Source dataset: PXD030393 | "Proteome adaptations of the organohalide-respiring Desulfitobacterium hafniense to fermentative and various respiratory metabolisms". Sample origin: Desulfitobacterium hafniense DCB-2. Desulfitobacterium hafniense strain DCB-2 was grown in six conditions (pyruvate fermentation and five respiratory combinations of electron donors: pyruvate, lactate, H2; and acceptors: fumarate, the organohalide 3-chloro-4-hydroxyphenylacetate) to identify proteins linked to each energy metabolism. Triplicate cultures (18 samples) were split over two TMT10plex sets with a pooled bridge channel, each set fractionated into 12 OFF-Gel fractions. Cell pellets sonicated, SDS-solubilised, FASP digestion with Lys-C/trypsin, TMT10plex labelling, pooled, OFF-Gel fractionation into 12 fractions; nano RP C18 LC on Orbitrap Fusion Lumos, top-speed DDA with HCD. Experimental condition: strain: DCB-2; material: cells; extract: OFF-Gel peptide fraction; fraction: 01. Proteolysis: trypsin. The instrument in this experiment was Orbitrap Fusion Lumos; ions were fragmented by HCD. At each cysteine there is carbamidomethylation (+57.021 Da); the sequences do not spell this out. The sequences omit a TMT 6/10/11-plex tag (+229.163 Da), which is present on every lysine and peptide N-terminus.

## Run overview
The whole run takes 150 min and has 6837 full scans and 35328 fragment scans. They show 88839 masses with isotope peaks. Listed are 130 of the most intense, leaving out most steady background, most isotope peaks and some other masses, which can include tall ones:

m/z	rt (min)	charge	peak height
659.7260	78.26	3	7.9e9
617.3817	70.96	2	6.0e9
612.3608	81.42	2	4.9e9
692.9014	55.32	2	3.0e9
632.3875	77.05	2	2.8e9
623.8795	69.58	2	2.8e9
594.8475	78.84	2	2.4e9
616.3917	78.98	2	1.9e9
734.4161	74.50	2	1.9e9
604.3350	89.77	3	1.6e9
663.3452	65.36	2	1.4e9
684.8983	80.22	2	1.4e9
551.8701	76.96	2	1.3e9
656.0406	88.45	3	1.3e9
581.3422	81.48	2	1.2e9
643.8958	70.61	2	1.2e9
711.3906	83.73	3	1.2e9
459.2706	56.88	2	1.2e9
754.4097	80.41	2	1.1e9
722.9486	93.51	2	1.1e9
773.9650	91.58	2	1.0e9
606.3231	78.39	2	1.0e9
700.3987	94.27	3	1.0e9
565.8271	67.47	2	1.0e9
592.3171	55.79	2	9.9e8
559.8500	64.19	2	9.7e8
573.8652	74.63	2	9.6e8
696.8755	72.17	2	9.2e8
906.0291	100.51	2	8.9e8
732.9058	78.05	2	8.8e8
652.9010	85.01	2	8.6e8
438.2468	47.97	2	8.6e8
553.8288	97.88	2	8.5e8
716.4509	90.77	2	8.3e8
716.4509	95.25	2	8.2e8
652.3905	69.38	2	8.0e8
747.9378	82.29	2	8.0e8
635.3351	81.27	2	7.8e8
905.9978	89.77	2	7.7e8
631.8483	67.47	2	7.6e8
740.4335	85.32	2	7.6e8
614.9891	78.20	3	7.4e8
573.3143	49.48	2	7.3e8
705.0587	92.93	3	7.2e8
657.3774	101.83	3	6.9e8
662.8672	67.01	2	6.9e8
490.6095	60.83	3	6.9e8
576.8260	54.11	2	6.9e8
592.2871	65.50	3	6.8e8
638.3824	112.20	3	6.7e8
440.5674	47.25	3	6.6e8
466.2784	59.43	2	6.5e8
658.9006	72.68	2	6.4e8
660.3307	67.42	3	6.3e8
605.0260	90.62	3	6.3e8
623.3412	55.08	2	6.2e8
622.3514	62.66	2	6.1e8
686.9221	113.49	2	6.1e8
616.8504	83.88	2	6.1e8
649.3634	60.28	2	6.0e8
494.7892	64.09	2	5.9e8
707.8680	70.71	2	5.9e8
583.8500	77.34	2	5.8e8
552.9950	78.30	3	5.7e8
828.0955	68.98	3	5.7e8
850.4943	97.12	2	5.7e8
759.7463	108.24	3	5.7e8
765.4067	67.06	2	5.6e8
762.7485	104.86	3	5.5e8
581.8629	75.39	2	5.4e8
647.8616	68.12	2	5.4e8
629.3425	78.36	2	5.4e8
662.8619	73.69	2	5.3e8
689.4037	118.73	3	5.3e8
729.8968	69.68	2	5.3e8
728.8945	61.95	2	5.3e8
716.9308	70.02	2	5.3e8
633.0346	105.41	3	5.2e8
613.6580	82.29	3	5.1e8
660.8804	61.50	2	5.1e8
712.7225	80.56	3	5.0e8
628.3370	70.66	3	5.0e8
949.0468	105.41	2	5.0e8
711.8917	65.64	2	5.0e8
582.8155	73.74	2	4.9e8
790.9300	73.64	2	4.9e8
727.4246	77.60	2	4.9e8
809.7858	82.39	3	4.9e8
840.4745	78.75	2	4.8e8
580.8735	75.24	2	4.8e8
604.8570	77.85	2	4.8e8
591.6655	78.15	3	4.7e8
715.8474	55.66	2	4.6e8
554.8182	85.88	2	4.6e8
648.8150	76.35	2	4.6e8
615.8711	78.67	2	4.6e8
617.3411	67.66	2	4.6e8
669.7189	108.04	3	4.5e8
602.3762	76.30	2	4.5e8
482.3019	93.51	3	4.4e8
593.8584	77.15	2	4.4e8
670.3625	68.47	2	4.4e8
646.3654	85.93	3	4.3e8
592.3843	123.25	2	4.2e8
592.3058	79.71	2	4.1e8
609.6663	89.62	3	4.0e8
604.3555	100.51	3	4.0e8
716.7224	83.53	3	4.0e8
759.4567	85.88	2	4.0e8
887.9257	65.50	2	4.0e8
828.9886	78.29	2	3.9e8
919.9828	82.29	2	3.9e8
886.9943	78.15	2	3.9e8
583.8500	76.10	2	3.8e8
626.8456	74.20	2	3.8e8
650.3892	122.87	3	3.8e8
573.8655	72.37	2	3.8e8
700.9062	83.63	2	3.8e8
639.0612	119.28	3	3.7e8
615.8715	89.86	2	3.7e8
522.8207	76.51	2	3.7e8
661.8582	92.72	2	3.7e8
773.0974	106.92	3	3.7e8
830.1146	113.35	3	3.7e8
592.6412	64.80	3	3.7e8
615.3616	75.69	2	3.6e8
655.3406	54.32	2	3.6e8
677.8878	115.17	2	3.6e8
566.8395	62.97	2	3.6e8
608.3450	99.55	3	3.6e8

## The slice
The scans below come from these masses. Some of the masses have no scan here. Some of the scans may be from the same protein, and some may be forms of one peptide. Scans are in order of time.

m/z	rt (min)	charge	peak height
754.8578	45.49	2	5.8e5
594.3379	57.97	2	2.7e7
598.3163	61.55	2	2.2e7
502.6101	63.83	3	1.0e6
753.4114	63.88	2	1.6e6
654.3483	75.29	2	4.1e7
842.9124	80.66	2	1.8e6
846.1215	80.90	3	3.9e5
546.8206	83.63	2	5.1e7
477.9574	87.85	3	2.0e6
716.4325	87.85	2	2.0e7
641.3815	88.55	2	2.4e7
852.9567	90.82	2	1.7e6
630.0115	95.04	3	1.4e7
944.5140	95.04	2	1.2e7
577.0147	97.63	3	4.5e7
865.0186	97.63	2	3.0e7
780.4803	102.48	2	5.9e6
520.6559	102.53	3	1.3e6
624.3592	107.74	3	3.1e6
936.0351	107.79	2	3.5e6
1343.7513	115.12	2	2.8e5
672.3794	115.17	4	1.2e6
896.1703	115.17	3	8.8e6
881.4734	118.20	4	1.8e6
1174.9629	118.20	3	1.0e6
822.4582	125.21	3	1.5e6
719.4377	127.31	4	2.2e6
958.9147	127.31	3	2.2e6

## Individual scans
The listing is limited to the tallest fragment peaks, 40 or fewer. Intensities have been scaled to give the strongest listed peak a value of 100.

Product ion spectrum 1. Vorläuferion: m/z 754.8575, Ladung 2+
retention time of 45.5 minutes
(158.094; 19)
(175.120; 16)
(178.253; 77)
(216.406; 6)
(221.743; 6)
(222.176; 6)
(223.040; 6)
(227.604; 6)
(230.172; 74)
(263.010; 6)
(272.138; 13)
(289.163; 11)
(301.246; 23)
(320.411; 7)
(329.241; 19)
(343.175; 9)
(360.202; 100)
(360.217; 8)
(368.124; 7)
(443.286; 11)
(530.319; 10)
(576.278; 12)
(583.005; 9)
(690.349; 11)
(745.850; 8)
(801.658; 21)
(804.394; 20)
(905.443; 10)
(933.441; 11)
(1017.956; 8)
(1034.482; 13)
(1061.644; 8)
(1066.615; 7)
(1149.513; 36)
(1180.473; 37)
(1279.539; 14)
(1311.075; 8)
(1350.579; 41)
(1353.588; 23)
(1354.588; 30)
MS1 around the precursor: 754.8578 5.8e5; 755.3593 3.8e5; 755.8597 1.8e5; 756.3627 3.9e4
Ions assigned:
  175.120 y1
  289.163 y3
  360.202 y4
  576.278 y6
  1180.473 y12
  329.241 b1
  443.286 b3
  530.319 b4
  690.349 b5
  804.394 b6
  933.441 b7
  1034.482 b8
  1149.513 b9
  158.094 y1-NH3
  272.138 y3-NH3
  343.175 y4-NH3
  301.246 a1
  905.443 a7
  745.850 parent-H2O++
  230.172 whole tag
Rank 1: VGGSCNETDAGGR
How sure: 99%

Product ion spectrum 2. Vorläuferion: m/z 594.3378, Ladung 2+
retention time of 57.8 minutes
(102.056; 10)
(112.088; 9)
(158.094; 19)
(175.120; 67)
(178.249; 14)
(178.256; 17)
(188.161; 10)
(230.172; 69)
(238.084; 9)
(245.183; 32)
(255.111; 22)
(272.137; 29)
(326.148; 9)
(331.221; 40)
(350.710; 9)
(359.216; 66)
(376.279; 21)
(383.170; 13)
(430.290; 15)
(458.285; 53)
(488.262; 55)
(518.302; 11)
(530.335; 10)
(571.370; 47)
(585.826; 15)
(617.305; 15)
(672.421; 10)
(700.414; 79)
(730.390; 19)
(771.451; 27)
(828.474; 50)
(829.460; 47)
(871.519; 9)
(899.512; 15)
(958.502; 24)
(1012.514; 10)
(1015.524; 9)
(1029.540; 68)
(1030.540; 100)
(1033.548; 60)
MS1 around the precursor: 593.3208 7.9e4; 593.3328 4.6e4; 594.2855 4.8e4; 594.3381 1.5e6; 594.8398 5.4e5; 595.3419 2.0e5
Ions assigned:
  175.120 y1
  488.262 y5
  617.305 y6
  730.390 y7
  829.460 y8
  359.216 b1
  458.285 b2
  571.370 b3
  700.414 b4
  771.451 b5
  828.474 b6
  899.512 b7
  158.094 y1-NH3
  272.137 y2-NH3
  331.221 a1
  430.290 a2
  672.421 a4
  871.519 a7
  585.826 parent-NH3++
  102.056 Imm-E
  112.088 Imm-R-NH3
  230.172 whole tag
Rank 1: EVIEAGANR
How sure: 99%

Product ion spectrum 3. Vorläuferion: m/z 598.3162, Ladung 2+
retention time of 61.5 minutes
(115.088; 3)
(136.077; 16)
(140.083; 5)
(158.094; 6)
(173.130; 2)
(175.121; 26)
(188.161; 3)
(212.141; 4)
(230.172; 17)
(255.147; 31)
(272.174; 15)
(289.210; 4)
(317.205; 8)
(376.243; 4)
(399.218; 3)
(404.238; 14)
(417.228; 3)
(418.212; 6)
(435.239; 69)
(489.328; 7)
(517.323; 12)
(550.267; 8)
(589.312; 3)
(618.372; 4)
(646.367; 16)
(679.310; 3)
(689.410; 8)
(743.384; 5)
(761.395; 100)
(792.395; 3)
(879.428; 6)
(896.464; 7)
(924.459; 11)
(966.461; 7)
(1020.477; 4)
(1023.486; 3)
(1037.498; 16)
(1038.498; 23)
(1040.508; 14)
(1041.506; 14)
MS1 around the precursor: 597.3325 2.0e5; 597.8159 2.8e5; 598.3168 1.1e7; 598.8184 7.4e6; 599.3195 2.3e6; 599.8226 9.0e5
Ions assigned:
  175.121 y1
  272.174 y2
  435.239 y3
  550.267 y4
  679.310 y5
  792.395 y6
  879.428 y7
  317.205 b1
  404.238 b2
  517.323 b3
  646.367 b4
  761.395 b5
  924.459 b6
  158.094 y1-NH3
  255.147 y2-NH3
  417.228 y3-H2O
  418.212 y3-NH3
  743.384 b5-H2O
  289.210 a1
  376.243 a2
  489.328 a3
  618.372 a4
  896.464 a6
  589.312 parent-H2O++
  136.077 Imm-Y
  230.172 whole tag
Rank 1: SSIEDYPR
How sure: 99%

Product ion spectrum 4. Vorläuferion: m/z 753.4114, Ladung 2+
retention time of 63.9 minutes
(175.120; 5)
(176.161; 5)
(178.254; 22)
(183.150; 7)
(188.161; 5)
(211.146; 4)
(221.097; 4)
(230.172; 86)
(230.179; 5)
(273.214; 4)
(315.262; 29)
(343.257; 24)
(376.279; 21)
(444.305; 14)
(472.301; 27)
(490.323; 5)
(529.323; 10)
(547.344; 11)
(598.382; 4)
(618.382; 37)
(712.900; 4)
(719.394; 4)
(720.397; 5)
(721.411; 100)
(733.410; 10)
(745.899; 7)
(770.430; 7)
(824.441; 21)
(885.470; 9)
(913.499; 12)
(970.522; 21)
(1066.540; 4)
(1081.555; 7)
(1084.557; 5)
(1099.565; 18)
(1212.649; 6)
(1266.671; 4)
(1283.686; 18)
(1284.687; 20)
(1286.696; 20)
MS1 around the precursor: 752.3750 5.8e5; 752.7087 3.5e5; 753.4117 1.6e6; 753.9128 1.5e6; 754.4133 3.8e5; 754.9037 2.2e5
Ions assigned:
  376.279 y1
  490.323 y2
  547.344 y3
  618.382 y4
  733.410 y5
  343.257 b1
  472.301 b2
  529.323 b3
  913.499 y7-CH4SO
  970.522 y8-CH4SO
  1099.565 y9-CH4SO
  824.441 b6-CH4SO
  1066.540 b9-CH4SO
  315.262 a1
  444.305 a2
  721.411 parent-CH4SO++
  230.172 whole tag
Rank 1: IEGPM(+15.99)DAGNK
How sure: 99%

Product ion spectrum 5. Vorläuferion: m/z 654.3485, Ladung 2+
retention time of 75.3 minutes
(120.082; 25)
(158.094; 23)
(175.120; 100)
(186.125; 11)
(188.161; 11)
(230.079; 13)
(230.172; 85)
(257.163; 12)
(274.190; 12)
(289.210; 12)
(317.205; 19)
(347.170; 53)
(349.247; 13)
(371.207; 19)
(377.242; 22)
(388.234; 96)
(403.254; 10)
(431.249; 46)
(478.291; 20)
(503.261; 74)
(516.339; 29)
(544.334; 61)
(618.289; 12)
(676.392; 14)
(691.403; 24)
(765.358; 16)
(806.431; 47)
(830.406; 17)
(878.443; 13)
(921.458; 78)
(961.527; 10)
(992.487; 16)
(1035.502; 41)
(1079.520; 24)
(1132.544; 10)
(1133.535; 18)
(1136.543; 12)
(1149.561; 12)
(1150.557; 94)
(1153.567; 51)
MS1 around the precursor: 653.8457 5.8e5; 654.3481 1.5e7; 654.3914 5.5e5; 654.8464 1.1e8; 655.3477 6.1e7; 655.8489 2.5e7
Ions assigned:
  175.120 y1
  347.170 y3
  830.406 y8
  377.242 b1
  478.291 b2
  676.392 b4
  961.527 b7
  158.094 y1-NH3
  349.247 a1
  230.079 internal GDG
  120.082 Imm-F
  230.172 whole tag
Rank 1: FTPTIGDGDR
How sure: 99%
Likely also present: SNLFDDNVR [z=2] - y2 274.190, y3 388.234, b2 431.249, y4 503.261, b3 544.334, y5 618.289, b4 691.403, y6 765.358, b5 806.431, y7 878.443, b6 921.458, y8 992.487, b7 1035.502

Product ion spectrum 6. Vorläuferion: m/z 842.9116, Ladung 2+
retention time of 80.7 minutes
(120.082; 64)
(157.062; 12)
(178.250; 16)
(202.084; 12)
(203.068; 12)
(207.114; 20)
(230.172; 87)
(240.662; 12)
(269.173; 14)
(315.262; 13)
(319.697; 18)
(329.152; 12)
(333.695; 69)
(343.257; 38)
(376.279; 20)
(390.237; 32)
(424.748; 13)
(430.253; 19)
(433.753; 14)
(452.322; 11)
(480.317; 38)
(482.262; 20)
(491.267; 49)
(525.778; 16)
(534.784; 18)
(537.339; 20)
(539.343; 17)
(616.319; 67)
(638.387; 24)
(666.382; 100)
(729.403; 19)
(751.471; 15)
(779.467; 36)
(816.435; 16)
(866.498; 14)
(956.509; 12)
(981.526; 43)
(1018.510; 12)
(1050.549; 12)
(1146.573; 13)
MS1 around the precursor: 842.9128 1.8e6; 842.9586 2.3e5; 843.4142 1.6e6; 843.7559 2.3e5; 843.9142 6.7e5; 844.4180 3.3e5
Ions assigned:
  329.152 y2
  343.257 b1
  480.317 b2
  537.339 b3
  666.382 b4
  779.467 b5
  866.498 b6
  433.753 b6++
  981.526 b7
  491.267 b7++
  534.784 b8++
  424.748 b6-H2O++
  482.262 b7-H2O++
  1050.549 b8-H2O
  525.778 b8-H2O++
  315.262 a1
  452.322 a2
  638.387 a4
  751.471 a5
  202.084 internal SN
  203.068 internal SD
  120.082 Imm-F
  230.172 whole tag
Rank 1: LHGELSDSNSSFY
How sure: 99%

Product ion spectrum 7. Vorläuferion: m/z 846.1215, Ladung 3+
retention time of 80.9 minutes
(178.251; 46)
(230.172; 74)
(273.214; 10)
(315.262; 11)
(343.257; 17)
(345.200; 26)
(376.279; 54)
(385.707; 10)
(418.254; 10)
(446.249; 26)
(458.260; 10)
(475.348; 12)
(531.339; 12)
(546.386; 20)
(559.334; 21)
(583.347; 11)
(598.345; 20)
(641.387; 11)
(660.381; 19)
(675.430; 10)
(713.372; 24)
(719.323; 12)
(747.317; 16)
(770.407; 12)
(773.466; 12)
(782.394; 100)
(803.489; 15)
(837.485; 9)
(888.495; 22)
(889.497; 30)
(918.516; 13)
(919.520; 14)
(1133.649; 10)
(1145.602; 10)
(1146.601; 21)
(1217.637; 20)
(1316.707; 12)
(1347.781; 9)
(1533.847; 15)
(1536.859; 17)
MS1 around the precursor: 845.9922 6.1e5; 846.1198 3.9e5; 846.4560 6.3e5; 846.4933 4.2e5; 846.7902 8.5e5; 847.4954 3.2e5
Ions assigned:
  376.279 y1
  458.260 b2
  770.407 b5
  230.172 whole tag
Rank 1: NNPNTLAATSPDTLTYQEK
How sure: 60%

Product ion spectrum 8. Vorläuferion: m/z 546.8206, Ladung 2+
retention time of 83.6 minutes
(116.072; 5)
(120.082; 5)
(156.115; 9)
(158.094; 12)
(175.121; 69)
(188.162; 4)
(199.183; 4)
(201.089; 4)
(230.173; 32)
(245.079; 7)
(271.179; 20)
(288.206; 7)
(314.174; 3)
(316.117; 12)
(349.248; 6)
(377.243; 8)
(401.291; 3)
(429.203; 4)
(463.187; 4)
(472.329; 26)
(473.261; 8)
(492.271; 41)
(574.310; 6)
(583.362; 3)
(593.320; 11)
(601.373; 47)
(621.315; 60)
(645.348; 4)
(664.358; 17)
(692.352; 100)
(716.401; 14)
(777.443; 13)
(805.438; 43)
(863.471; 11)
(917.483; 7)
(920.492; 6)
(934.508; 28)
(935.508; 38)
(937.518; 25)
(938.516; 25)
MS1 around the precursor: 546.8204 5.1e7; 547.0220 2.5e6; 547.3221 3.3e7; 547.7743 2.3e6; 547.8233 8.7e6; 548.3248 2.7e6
Ions assigned:
  175.121 y1
  288.206 y2
  401.291 y3
  472.329 y4
  601.373 y5
  716.401 y6
  377.243 b1
  492.271 b2
  621.315 b3
  692.352 b4
  805.438 b5
  158.094 y1-NH3
  271.179 y2-NH3
  583.362 y5-H2O
  349.248 a1
  593.320 a3
  664.358 a4
  777.443 a5
  201.089 internal EA
  245.079 internal DE
  314.174 internal EAI
  316.117 internal DEA
  429.203 internal DEAI
  120.082 Imm-F
  230.173 whole tag
Rank 1: FDEAIIR
How sure: 99%

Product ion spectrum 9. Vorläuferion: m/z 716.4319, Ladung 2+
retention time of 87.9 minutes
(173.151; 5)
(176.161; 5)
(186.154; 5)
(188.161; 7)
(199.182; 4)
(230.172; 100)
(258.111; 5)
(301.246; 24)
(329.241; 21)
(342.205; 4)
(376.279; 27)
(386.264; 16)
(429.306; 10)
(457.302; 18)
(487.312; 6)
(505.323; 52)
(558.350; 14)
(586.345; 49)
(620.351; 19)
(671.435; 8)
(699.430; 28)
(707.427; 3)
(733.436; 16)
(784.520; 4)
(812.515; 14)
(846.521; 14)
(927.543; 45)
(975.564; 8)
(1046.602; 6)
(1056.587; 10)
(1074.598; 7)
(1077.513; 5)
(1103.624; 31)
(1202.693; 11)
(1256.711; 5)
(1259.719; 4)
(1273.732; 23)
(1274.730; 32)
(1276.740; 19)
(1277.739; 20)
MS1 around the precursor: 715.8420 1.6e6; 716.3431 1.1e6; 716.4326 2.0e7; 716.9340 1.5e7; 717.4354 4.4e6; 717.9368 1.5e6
Ions assigned:
  376.279 y1
  505.323 y2
  620.351 y3
  733.436 y4
  846.521 y5
  975.564 y6
  1046.602 y7
  1103.624 y8
  329.241 b1
  386.264 b2
  457.302 b3
  586.345 b4
  699.430 b5
  812.515 b6
  927.543 b7
  1056.587 b8
  487.312 y2-H2O
  301.246 a1
  429.306 a3
  558.350 a4
  671.435 a5
  784.520 a6
  707.427 parent-H2O++
  258.111 internal GAE
  342.205 internal LLD
  230.172 whole tag
Rank 1: VGAELLDEK
How sure: 99%

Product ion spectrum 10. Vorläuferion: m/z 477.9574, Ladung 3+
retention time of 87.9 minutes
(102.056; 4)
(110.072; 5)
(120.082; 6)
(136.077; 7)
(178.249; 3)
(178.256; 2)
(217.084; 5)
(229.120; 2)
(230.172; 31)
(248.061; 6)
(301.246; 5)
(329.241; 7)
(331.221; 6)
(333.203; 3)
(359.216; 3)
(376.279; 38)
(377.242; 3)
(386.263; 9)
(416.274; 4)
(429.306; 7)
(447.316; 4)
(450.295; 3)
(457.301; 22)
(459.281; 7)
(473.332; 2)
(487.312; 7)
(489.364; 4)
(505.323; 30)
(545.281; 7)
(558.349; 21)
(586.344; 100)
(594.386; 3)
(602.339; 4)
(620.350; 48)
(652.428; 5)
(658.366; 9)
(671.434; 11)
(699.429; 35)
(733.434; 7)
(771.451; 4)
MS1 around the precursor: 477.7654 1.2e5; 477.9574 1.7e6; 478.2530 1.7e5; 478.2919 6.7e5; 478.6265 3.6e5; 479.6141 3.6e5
Same neutral mass as scan 9, in a different charge state and at about the same time. Shared peaks include scan 9's b2, b3, b4, b5, y1, y2, y3 and y4.
Ions assigned:
  376.279 y1
  505.323 y2
  620.350 y3
  733.434 y4
  329.241 b1
  386.263 b2
  457.301 b3
  586.344 b4
  699.429 b5
  487.312 y2-H2O
  602.339 y3-H2O
  301.246 a1
  429.306 a3
  558.349 a4
  671.434 a5
  229.120 internal LD
  102.056 Imm-E
  230.172 whole tag
Rank 1: VGAELLDEK
How sure: 99%

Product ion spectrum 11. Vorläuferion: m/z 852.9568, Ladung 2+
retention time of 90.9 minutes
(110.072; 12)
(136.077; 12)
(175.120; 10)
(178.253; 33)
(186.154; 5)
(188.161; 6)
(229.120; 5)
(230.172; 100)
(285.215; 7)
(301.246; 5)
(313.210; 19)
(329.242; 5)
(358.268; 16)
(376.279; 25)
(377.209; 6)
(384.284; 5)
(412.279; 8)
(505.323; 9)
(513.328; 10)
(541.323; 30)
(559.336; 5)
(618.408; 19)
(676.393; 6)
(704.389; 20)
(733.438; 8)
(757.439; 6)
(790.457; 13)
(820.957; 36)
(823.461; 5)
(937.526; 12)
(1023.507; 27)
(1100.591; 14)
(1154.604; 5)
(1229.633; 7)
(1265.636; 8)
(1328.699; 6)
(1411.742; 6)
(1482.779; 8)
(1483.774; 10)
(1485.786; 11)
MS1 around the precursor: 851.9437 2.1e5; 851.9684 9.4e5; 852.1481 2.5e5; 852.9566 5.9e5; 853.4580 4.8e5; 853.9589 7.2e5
Ions assigned:
  376.279 y1
  505.323 y2
  618.408 y3
  733.438 y4
  790.457 y5
  937.526 y6
  1100.591 y7
  1229.633 y8
  1328.699 y9
  377.209 b1
  358.268 y1-H2O
  412.279 b2-CH4SO
  541.323 b3-CH4SO
  704.389 b4-CH4SO
  1023.507 b7-CH4SO
  1265.636 b9-CH4SO
  820.957 parent-CH4SO++
  136.077 Imm-Y
  230.172 whole tag
Rank 1: M(+15.99)VEYFGDLEK
How sure: 99%

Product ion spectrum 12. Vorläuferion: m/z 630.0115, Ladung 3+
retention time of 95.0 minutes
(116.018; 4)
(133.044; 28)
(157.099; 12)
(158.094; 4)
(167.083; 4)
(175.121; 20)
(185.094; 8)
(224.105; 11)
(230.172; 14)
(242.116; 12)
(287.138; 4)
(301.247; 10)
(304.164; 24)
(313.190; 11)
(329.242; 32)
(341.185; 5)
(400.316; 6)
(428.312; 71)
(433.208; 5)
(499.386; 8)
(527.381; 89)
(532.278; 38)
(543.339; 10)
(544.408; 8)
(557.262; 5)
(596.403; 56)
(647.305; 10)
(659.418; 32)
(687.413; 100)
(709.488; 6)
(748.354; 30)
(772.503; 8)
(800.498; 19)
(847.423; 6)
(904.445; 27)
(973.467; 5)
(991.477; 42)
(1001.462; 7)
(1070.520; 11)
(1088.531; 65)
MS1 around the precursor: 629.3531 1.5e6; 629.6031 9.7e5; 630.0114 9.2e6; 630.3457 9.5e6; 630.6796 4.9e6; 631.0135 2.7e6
Ions assigned:
  175.121 y1
  304.164 y2
  433.208 y3
  532.278 y4
  647.305 y5
  748.354 y6
  847.423 y7
  904.445 y8
  991.477 y9
  1088.531 y10
  329.242 b1
  428.312 b2
  527.381 b3
  687.413 b4
  800.498 b5
  158.094 y1-NH3
  287.138 y2-NH3
  973.467 y9-H2O
  1070.520 y10-H2O
  301.247 a1
  400.316 a2
  499.386 a3
  659.418 a4
  772.503 a5
  157.099 internal GV
  167.083 internal PS-H2O
  185.094 internal PS
  224.105 internal PSG-H2O
  242.116 internal PSG
  341.185 internal PSGV
  557.262 internal PSGVTD
  133.044 Imm-C(cam)
  230.172 whole tag
Rank 1: VVVCIPSGVTDVEER
How sure: 99%

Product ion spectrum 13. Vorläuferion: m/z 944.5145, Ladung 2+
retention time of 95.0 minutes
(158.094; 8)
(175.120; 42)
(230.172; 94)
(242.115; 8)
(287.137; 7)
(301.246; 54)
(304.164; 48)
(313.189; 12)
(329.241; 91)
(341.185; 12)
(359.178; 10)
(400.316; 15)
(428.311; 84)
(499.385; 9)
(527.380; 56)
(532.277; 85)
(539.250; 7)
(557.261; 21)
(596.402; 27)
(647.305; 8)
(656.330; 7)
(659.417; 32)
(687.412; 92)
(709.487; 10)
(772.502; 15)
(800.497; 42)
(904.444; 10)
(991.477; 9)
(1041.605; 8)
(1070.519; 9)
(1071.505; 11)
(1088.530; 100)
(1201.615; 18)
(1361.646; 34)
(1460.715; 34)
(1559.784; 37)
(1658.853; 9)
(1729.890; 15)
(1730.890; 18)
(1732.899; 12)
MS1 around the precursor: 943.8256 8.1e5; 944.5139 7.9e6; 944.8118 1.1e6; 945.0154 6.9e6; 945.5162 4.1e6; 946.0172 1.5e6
Same neutral mass as scan 12, at another charge and at about the same time. Recurring here: that scan's b5, y1, y2, y4, y5, y8, y9 and y10.
Ions assigned:
  175.120 y1
  304.164 y2
  532.277 y4
  647.305 y5
  904.444 y8
  991.477 y9
  1088.530 y10
  1201.615 y11
  1361.646 y12
  1460.715 y13
  1559.784 y14
  329.241 b1
  428.311 b2
  527.380 b3
  687.412 b4
  800.497 b5
  1041.605 b8
  158.094 y1-NH3
  287.137 y2-NH3
  1070.519 y10-H2O
  1071.505 y10-NH3
  301.246 a1
  400.316 a2
  499.385 a3
  659.417 a4
  772.502 a5
  242.115 internal PSG
  341.185 internal PSGV
  359.178 internal VVC
  557.261 internal PSGVTD
  230.172 whole tag
Rank 1: VVVCIPSGVTDVEER
How sure: 99%

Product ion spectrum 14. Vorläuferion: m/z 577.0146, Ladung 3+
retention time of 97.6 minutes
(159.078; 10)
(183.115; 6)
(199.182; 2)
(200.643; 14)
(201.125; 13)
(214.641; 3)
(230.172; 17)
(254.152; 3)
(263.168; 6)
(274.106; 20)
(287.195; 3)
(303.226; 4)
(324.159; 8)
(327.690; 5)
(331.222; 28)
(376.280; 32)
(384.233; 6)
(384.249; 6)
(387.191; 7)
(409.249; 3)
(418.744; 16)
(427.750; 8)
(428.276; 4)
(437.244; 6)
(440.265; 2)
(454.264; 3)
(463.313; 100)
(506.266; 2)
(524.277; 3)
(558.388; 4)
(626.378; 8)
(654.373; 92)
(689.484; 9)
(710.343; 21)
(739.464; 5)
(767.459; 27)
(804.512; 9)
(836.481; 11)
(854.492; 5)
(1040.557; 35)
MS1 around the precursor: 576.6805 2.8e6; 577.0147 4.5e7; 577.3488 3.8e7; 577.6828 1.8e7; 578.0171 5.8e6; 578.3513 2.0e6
Ions assigned:
  376.280 y1
  463.313 y2
  689.484 y4
  804.512 y5
  331.222 b1
  428.276 b2
  654.373 b4
  767.459 b5
  854.492 b6
  1040.557 b8
  558.388 y3-H2O
  836.481 b6-H2O
  303.226 a1
  626.378 a4
  739.464 a5
  159.078 internal SA
  183.115 internal LS-H2O
  201.125 internal LS
  274.106 internal SAD
  324.159 internal PPE
  387.191 internal LSAD
  437.244 internal PPEL
  524.277 internal PPELS
  230.172 whole tag
Rank 1: TPPELSADILSK
How sure: 99%

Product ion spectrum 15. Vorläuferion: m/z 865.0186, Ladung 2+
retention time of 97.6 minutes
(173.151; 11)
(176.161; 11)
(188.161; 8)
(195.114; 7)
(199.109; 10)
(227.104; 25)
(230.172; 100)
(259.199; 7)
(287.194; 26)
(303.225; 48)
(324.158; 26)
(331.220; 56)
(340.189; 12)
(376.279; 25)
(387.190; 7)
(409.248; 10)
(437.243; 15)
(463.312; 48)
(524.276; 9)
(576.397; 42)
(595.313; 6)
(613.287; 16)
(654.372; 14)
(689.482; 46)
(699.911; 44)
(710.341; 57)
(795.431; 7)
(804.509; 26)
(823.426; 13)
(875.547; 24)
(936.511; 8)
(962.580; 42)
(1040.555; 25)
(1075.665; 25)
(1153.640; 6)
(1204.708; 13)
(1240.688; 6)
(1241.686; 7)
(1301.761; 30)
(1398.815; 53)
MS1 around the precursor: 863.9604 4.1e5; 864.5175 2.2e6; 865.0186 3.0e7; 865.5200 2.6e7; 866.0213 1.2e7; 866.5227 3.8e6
The same neutral mass as scan 14, in a different charge state and at about the same time. Shared peaks include that scan's b1, b4, b8, y1, y2, y4 and y5.
Ions assigned:
  376.279 y1
  463.312 y2
  576.397 y3
  689.482 y4
  804.509 y5
  875.547 y6
  962.580 y7
  1075.665 y8
  1204.708 y9
  1301.761 y10
  1398.815 y11
  699.911 y11++
  331.220 b1
  654.372 b4
  1040.555 b8
  1153.640 b9
  303.225 a1
  195.114 internal PP
  199.109 internal PE-CO
  227.104 internal PE
  324.158 internal PPE
  340.189 internal PEL
  387.190 internal LSAD
  437.243 internal PPEL
  524.276 internal PPELS
  595.313 internal PPELSA
  613.287 internal PELSAD
  230.172 whole tag
Rank 1: TPPELSADILSK
How sure: 99%

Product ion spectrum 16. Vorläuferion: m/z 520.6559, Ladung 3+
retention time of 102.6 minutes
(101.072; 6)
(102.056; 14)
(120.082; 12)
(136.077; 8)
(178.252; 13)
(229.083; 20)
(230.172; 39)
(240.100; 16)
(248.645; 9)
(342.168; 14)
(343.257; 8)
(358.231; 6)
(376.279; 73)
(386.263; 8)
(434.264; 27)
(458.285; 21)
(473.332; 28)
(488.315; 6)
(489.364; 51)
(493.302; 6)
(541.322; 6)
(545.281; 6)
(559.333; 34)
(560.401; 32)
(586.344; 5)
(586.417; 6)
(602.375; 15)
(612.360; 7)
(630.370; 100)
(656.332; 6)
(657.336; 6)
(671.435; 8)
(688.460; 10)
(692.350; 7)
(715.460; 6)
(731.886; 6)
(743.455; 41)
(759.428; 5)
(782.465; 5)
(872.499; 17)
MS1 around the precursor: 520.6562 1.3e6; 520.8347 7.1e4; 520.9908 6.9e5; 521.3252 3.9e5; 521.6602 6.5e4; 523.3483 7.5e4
Ions assigned:
  376.279 y1
  489.364 y2
  560.401 y3
  688.460 y4
  343.257 b1
  458.285 b2
  559.333 b3
  630.370 b4
  743.455 b5
  872.499 b6
  671.435 y4-NH3
  541.322 b3-H2O
  612.360 b4-H2O
  602.375 a4
  715.460 a5
  101.072 Imm-Q
  102.056 Imm-E
  230.172 whole tag
Rank 1: IDTAIEQALK
How sure: 99%

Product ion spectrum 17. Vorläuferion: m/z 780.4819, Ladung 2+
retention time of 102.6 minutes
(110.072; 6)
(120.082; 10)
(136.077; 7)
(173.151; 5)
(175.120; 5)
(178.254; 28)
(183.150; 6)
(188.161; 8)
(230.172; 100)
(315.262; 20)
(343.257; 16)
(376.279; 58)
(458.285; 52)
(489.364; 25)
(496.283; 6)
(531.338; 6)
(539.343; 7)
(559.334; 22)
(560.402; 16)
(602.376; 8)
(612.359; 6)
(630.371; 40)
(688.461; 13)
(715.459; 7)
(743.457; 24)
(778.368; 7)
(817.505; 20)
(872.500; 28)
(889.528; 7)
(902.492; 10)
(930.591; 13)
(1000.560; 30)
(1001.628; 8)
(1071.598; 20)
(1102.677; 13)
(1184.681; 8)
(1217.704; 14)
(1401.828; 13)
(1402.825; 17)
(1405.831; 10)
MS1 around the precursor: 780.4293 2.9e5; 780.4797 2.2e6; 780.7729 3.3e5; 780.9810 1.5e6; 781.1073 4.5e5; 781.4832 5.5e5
Same neutral mass as scan 16, at another charge and at about the same time. Recurring here: scan 16's b3, b4, b5, b6, y1, y2, y3 and y4.
Ions assigned:
  376.279 y1
  489.364 y2
  560.402 y3
  688.461 y4
  817.505 y5
  930.591 y6
  1001.628 y7
  1102.677 y8
  1217.704 y9
  343.257 b1
  458.285 b2
  559.334 b3
  630.371 b4
  743.457 b5
  872.500 b6
  1000.560 b7
  1071.598 b8
  1184.681 b9
  612.359 b4-H2O
  315.262 a1
  531.338 a3
  602.376 a4
  715.459 a5
  230.172 whole tag
Rank 1: IDTAIEQALK
How sure: 99%

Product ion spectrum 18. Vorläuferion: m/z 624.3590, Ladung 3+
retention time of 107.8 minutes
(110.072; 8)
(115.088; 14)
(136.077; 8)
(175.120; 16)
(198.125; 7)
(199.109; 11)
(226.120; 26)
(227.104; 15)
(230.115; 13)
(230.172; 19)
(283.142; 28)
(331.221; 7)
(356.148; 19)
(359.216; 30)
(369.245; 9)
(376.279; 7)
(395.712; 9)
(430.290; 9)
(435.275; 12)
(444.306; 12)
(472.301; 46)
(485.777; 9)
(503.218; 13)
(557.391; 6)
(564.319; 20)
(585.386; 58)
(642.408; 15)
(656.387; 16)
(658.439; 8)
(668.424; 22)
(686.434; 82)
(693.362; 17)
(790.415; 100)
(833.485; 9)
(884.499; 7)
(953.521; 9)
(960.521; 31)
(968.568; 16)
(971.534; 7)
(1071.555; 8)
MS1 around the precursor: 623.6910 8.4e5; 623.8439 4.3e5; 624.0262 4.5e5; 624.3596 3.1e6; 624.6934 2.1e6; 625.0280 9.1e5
Ions assigned:
  175.120 y1
  435.275 y3
  564.319 y4
  693.362 y5
  790.415 y6
  395.712 y6++
  960.521 y8
  359.216 b1
  472.301 b2
  585.386 b3
  686.434 b4
  968.568 b7
  1071.555 y9-NH3
  668.424 b4-H2O
  331.221 a1
  444.306 a2
  557.391 a3
  658.439 a4
  198.125 internal PQ-CO
  199.109 internal TP
  226.120 internal PQ
  227.104 internal PE
  283.142 internal PQG
  356.148 internal PEE
  503.218 internal PEEF
  230.172 whole tag
Rank 1: EILTPQGLPEEFIR
How sure: 99%

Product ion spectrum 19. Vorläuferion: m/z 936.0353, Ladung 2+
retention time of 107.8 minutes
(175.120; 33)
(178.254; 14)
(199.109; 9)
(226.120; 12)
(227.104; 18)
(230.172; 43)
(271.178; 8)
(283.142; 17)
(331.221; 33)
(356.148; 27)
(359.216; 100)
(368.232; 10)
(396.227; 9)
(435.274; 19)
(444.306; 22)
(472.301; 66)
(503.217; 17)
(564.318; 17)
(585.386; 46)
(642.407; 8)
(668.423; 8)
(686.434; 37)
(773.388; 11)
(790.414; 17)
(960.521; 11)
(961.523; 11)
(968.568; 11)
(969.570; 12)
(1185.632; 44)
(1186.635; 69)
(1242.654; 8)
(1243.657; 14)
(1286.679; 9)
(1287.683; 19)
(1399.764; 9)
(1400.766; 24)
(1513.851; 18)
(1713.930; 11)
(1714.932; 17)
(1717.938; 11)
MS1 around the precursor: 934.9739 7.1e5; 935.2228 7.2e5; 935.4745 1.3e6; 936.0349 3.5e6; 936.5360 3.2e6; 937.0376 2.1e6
Same neutral mass as scan 18, in a different charge state and at about the same time. Shared peaks include that scan's b3, b4, b7, y1, y3, y4, y6 and y8.
Ions assigned:
  175.120 y1
  435.274 y3
  564.318 y4
  790.414 y6
  960.521 y8
  1185.632 y10
  1286.679 y11
  1399.764 y12
  359.216 b1
  472.301 b2
  585.386 b3
  686.434 b4
  968.568 b7
  271.178 y2-NH3
  773.388 y6-NH3
  668.423 b4-H2O
  331.221 a1
  444.306 a2
  199.109 internal TP
  226.120 internal PQ
  227.104 internal PE
  283.142 internal PQG
  356.148 internal PEE
  396.227 internal PQGL
  503.217 internal PEEF
  230.172 whole tag
  961.523 y8 isotope
  969.570 b7 isotope
Rank 1: EILTPQGLPEEFIR
How sure: 99%

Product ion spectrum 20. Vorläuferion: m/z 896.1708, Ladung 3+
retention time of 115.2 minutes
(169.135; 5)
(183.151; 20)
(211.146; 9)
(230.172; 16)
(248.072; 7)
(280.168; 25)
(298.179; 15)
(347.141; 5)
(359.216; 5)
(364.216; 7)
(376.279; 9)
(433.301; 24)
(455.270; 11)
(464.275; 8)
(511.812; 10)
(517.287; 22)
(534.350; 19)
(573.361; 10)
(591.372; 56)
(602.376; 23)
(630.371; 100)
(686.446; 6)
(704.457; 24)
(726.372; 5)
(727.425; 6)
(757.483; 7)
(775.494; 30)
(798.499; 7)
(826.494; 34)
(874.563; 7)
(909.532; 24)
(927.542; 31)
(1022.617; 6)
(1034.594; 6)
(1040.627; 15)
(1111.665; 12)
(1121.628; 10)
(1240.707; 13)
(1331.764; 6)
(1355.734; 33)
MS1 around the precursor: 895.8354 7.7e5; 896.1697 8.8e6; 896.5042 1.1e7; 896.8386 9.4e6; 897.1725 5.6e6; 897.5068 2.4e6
Ions assigned:
  376.279 y1
  433.301 y2
  534.350 y3
  591.372 y4
  704.457 y5
  775.494 y6
  874.563 y7
  1034.594 y8
  1121.628 y9
  1331.764 y11
  359.216 b1
  517.287 b3
  630.371 b4
  727.425 b5
  826.494 b6
  927.542 b7
  1040.627 b8
  1111.665 b9
  1240.707 b10
  1355.734 b11
  573.361 y4-H2O
  686.446 y5-H2O
  757.483 y6-H2O
  909.532 b7-H2O
  1022.617 b8-H2O
  602.376 a4
  798.499 a6
  183.151 internal LP-CO
  211.146 internal LP
  248.072 internal SC
  280.168 internal PVT-H2O
  298.179 internal PVT
  347.141 internal SCV
  230.172 whole tag
Rank 1: ETGLPVTLAEDPISCVALGTGK
How sure: 99%

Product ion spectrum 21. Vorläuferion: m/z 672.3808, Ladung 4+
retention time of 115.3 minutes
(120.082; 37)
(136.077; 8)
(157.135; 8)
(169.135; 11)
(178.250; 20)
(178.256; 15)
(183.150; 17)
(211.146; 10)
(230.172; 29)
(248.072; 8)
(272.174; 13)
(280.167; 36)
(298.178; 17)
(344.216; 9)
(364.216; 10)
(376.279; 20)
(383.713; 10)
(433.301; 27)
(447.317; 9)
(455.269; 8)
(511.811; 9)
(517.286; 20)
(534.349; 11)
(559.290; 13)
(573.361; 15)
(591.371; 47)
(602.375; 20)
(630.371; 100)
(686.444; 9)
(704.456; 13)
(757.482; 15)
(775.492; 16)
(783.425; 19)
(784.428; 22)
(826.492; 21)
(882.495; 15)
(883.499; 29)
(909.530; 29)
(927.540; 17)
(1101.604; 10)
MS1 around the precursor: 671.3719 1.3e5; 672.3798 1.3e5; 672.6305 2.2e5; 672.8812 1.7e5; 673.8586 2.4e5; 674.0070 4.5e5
The same neutral mass as scan 20, in a different charge state and at about the same time. Shared peaks include that scan's b6, b7, y1, y2, y3, y4, y5 and y6.
Ions assigned:
  376.279 y1
  433.301 y2
  534.349 y3
  591.371 y4
  704.456 y5
  775.492 y6
  517.286 b3
  630.371 b4
  826.492 b6
  927.540 b7
  573.361 y4-H2O
  686.444 y5-H2O
  344.216 y5-NH3++
  757.482 y6-H2O
  909.530 b7-H2O
  602.375 a4
  183.150 internal LP-CO
  211.146 internal LP
  248.072 internal SC
  280.167 internal PVT-H2O
  298.178 internal PVT
  230.172 whole tag
Rank 1: ETGLPVTLAEDPISCVALGTGK
How sure: 90%

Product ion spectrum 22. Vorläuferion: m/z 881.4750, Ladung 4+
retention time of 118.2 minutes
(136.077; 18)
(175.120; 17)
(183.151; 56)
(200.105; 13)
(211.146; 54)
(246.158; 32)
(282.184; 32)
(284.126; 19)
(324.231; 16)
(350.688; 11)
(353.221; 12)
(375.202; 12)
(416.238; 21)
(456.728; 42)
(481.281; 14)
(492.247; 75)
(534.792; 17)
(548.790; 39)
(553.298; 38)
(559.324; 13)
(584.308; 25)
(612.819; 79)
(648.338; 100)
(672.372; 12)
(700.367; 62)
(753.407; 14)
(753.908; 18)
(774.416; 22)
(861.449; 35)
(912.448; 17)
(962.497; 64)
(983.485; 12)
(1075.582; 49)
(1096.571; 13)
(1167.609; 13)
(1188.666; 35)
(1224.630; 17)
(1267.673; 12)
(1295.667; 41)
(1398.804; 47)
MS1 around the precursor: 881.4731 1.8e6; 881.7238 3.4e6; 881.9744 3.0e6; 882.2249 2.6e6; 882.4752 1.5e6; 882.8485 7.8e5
Ions assigned:
  175.120 y1
  246.158 y2
  375.202 y3
  559.324 y5
  774.416 y7
  861.449 y8
  962.497 y9
  1075.582 y10
  1188.666 y11
  1398.804 y13
  416.238 b2
  553.298 b3
  700.367 b4
  350.688 b4++
  912.448 b6
  456.728 b6++
  983.485 b7
  492.247 b7++
  1096.571 b8
  548.790 b8++
  1167.609 b9
  584.308 b9++
  1224.630 b10
  612.819 b10++
  1295.667 b11
  648.338 b11++
  753.407 b13++
  672.372 a4
  1267.673 a11
  183.151 internal PL-CO
  200.105 internal AQ
  211.146 internal PL
  282.184 internal APL
  284.126 internal PDA
  324.231 internal PIL
  353.221 internal APLA
  481.281 internal PLAAQ
  136.077 Imm-Y
  753.908 b13++ isotope
Rank 1: ADHFPDALAGAPLAAQYDAPILLTSSQALEAR
How sure: 99%

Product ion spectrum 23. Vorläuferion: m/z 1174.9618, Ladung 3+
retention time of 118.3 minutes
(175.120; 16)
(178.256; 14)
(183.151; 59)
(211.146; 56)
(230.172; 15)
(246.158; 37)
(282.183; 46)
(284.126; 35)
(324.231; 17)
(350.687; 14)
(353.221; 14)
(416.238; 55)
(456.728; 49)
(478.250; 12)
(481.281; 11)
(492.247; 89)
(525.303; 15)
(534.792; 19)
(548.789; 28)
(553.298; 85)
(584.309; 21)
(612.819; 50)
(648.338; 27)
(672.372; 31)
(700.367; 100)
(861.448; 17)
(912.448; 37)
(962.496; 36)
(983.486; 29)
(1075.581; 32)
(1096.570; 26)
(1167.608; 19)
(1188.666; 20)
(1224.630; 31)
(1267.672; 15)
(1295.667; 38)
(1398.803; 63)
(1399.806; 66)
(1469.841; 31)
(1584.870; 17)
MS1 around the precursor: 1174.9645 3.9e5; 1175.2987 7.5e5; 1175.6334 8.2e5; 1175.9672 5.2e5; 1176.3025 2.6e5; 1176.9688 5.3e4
The same neutral mass as scan 22, at another charge and at about the same time. Shared peaks include that scan's b11++, y1, y2, y8, y9, y10, y11 and y13.
Ions assigned:
  175.120 y1
  246.158 y2
  861.448 y8
  962.496 y9
  1075.581 y10
  1188.666 y11
  1398.803 y13
  1469.841 y14
  1584.870 y15
  416.238 b2
  553.298 b3
  700.367 b4
  350.687 b4++
  912.448 b6
  456.728 b6++
  983.486 b7
  492.247 b7++
  1096.570 b8
  548.789 b8++
  1167.608 b9
  584.309 b9++
  1224.630 b10
  612.819 b10++
  1295.667 b11
  648.338 b11++
  525.303 a3
  672.372 a4
  1267.672 a11
  183.151 internal PL-CO
  211.146 internal PL
  282.183 internal APL
  284.126 internal PDA
  324.231 internal PIL
  353.221 internal APLA
  481.281 internal PLAAQ
  230.172 whole tag
  1399.806 y13 isotope
Rank 1: ADHFPDALAGAPLAAQYDAPILLTSSQALEAR
How sure: 99%

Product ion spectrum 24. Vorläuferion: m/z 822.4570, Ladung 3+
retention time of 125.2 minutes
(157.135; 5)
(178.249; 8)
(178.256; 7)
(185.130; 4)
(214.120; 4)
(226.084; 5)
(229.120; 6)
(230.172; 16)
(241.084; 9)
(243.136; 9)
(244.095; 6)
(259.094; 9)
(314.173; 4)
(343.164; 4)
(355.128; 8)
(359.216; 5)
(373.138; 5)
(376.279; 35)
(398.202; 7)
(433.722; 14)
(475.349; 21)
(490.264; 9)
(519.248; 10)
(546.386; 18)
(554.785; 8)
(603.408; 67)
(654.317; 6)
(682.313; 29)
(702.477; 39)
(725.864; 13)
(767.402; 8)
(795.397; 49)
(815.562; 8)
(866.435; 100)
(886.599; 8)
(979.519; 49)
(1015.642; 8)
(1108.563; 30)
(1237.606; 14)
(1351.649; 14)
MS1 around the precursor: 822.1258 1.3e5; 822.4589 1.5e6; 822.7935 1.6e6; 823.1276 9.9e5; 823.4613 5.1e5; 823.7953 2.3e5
Ions assigned:
  376.279 y1
  475.349 y2
  546.386 y3
  603.408 y4
  702.477 y5
  815.562 y6
  886.599 y7
  1015.642 y8
  359.216 b1
  519.248 b2
  682.313 b3
  795.397 b4
  866.435 b5
  979.519 b6
  1108.563 b7
  1237.606 b8
  1351.649 b9
  654.317 a3
  767.402 a4
  157.135 internal LA-CO
  185.130 internal LA
  214.120 internal NV
  226.084 internal EN-H2O
  229.120 internal VE
  241.084 internal EE-H2O
  243.136 internal LE
  244.095 internal EN
  259.094 internal EE
  314.173 internal ALE
  343.164 internal ENV
  355.128 internal EEN-H2O
  373.138 internal EEN
  230.172 whole tag
Rank 1: ECYLALEENVEAIVGAVK
How sure: 99%

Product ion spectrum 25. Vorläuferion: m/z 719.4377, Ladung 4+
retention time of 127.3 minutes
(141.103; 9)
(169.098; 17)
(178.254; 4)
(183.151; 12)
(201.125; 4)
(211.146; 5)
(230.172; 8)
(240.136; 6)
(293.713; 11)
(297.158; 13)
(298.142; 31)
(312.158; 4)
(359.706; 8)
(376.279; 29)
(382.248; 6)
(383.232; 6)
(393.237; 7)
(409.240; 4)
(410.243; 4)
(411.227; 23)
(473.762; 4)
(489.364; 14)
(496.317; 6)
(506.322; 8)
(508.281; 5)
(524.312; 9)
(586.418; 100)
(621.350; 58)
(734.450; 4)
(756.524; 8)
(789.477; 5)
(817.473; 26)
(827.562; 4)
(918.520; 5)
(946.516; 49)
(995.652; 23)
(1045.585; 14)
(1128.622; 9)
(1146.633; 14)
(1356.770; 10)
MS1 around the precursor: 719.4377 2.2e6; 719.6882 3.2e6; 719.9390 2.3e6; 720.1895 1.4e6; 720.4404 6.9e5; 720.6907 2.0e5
Ions assigned:
  376.279 y1
  489.364 y2
  586.418 y3
  293.713 y3++
  756.524 y5
  827.562 y6
  995.652 y8
  393.237 b1
  506.322 b2
  621.350 b3
  817.473 b5
  946.516 b6
  1045.585 b7
  1146.633 b8
  1356.770 b10
  1128.622 b8-H2O
  789.477 a5
  918.520 a6
  141.103 internal PA-CO
  169.098 internal PA
  183.151 internal PI-CO
  201.125 internal VT
  211.146 internal PI
  240.136 internal PAA
  297.158 internal PAAG
  298.142 internal PAE
  312.158 internal DPV
  410.243 internal PAAGI
  411.227 internal IPAE
  508.281 internal PIPAE
  524.312 internal PAELL
  230.172 whole tag
Rank 1: YIDPVEVTPIPAELLPAAGIPLK
How sure: 99%

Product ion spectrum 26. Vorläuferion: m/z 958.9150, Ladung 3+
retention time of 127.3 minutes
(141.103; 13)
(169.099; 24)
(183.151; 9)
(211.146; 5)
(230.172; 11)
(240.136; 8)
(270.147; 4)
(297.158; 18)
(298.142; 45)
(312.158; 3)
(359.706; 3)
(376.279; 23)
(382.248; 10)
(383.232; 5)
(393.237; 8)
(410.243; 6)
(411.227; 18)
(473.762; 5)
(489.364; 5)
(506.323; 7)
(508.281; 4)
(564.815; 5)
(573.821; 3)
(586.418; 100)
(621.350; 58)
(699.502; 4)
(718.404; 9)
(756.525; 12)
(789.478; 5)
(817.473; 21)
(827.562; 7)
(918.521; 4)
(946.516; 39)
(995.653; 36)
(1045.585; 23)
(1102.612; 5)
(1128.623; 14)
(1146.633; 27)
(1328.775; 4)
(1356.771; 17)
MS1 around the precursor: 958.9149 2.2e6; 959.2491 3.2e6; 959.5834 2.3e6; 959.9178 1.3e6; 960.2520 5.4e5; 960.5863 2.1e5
The same neutral mass as scan 25, at another charge and at about the same time. The peaks in common include that scan's b8, b10, y1, y2, y3, y5, y6 and y8.
Ions assigned:
  376.279 y1
  489.364 y2
  586.418 y3
  699.502 y4
  756.525 y5
  827.562 y6
  995.653 y8
  393.237 b1
  506.323 b2
  621.350 b3
  718.404 b4
  817.473 b5
  946.516 b6
  1045.585 b7
  1146.633 b8
  1356.771 b10
  1128.623 b8-H2O
  789.478 a5
  918.521 a6
  1328.775 a10
  141.103 internal PA-CO
  169.099 internal PA
  183.151 internal PI-CO
  211.146 internal PI
  240.136 internal PAA
  297.158 internal PAAG
  298.142 internal PAE
  312.158 internal DPV
  410.243 internal PAAGI
  411.227 internal IPAE
  508.281 internal PIPAE
  230.172 whole tag
Rank 1: YIDPVEVTPIPAELLPAAGIPLK
How sure: 99%

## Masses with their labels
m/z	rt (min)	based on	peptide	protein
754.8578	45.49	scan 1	VGGSCNETDAGGR	methylaspartate ammonia-lyase (B8FVK3)
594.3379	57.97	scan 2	EVIEAGANR	Metal dependent phosphohydrolase (B8FWT3)
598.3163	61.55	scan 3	SSIEDYPR	Putative cell wall binding repeat 2-containing protein (B8FWK9)
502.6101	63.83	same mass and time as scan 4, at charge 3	IEGPM(+15.99)DAGNK	methylaspartate ammonia-lyase (B8FVK3)
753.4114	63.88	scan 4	IEGPM(+15.99)DAGNK	methylaspartate ammonia-lyase (B8FVK3)
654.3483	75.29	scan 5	FTPTIGDGDR	Putative cell wall binding repeat 2-containing protein (B8FWK9)
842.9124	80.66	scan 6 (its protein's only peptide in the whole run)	LHGELSDSNSSFY	Prolyl aminopeptidase (B8FTF8) (rests on one peptide)
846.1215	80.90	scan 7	NNPNTLAATSPDTLTYQEK (uncertain)	Putative cell wall binding repeat 2-containing protein (B8FWK9), if the peptide is right
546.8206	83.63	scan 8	FDEAIIR	mreB
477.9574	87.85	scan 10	VGAELLDEK	Putative cell wall binding repeat 2-containing protein (B8FWK9)
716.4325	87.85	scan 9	VGAELLDEK	Putative cell wall binding repeat 2-containing protein (B8FWK9)
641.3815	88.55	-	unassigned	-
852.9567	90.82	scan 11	M(+15.99)VEYFGDLEK	methylaspartate ammonia-lyase (B8FVK3)
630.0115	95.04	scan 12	VVVCIPSGVTDVEER	mreB
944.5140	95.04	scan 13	VVVCIPSGVTDVEER	mreB
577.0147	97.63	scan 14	TPPELSADILSK	mreB
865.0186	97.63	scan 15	TPPELSADILSK	mreB
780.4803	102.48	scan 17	IDTAIEQALK	Putative cell wall binding repeat 2-containing protein (B8FWK9)
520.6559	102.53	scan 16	IDTAIEQALK	Putative cell wall binding repeat 2-containing protein (B8FWK9)
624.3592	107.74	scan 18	EILTPQGLPEEFIR	Metal dependent phosphohydrolase (B8FWT3)
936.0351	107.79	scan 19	EILTPQGLPEEFIR	Metal dependent phosphohydrolase (B8FWT3)
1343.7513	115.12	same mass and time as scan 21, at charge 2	ETGLPVTLAEDPISCVALGTGK	mreB
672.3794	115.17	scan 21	ETGLPVTLAEDPISCVALGTGK	mreB
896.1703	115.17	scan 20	ETGLPVTLAEDPISCVALGTGK	mreB
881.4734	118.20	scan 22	ADHFPDALAGAPLAAQYDAPILLTSSQALEAR	Putative cell wall binding repeat 2-containing protein (B8FWK9)
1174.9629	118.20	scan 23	ADHFPDALAGAPLAAQYDAPILLTSSQALEAR	Putative cell wall binding repeat 2-containing protein (B8FWK9)
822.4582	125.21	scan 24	ECYLALEENVEAIVGAVK	mreB
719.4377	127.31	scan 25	YIDPVEVTPIPAELLPAAGIPLK	Putative cell wall binding repeat 2-containing protein (B8FWK9)
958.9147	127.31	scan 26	YIDPVEVTPIPAELLPAAGIPLK	Putative cell wall binding repeat 2-containing protein (B8FWK9)

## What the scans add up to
- Scans 1, 4 and 11: 3 peptides of methylaspartate ammonia-lyase (Dhaf_4400, B8FVK3). These scans cover residues 254-263, 272-281 and 357-369 of its 422 residues.
- Scans 2, 18 and 19: 2 peptides of Metal dependent phosphohydrolase (Dhaf_4580, B8FWT3). These scans cover residues 73-86 and 155-163 of its 200 residues.
- Scans 3, 5, 9, 10, 16, 17, 22, 23, 25 and 26: 6 peptides of Putative cell wall binding repeat 2-containing protein (Dhaf_4506, B8FWK9). These scans cover residues 128-136, 139-148, 201-223, 302-311, 325-356 and 564-571 of its 619 residues. Scan 7 may belong here too.
- Scans 8, 12, 13, 14, 15, 20, 21 and 24: 5 peptides of Cell shape-determining protein MreB (mreB, B8FZ06). These scans cover residues 99-113, 183-189, 246-263, 269-280 and 301-322 of its 328 residues.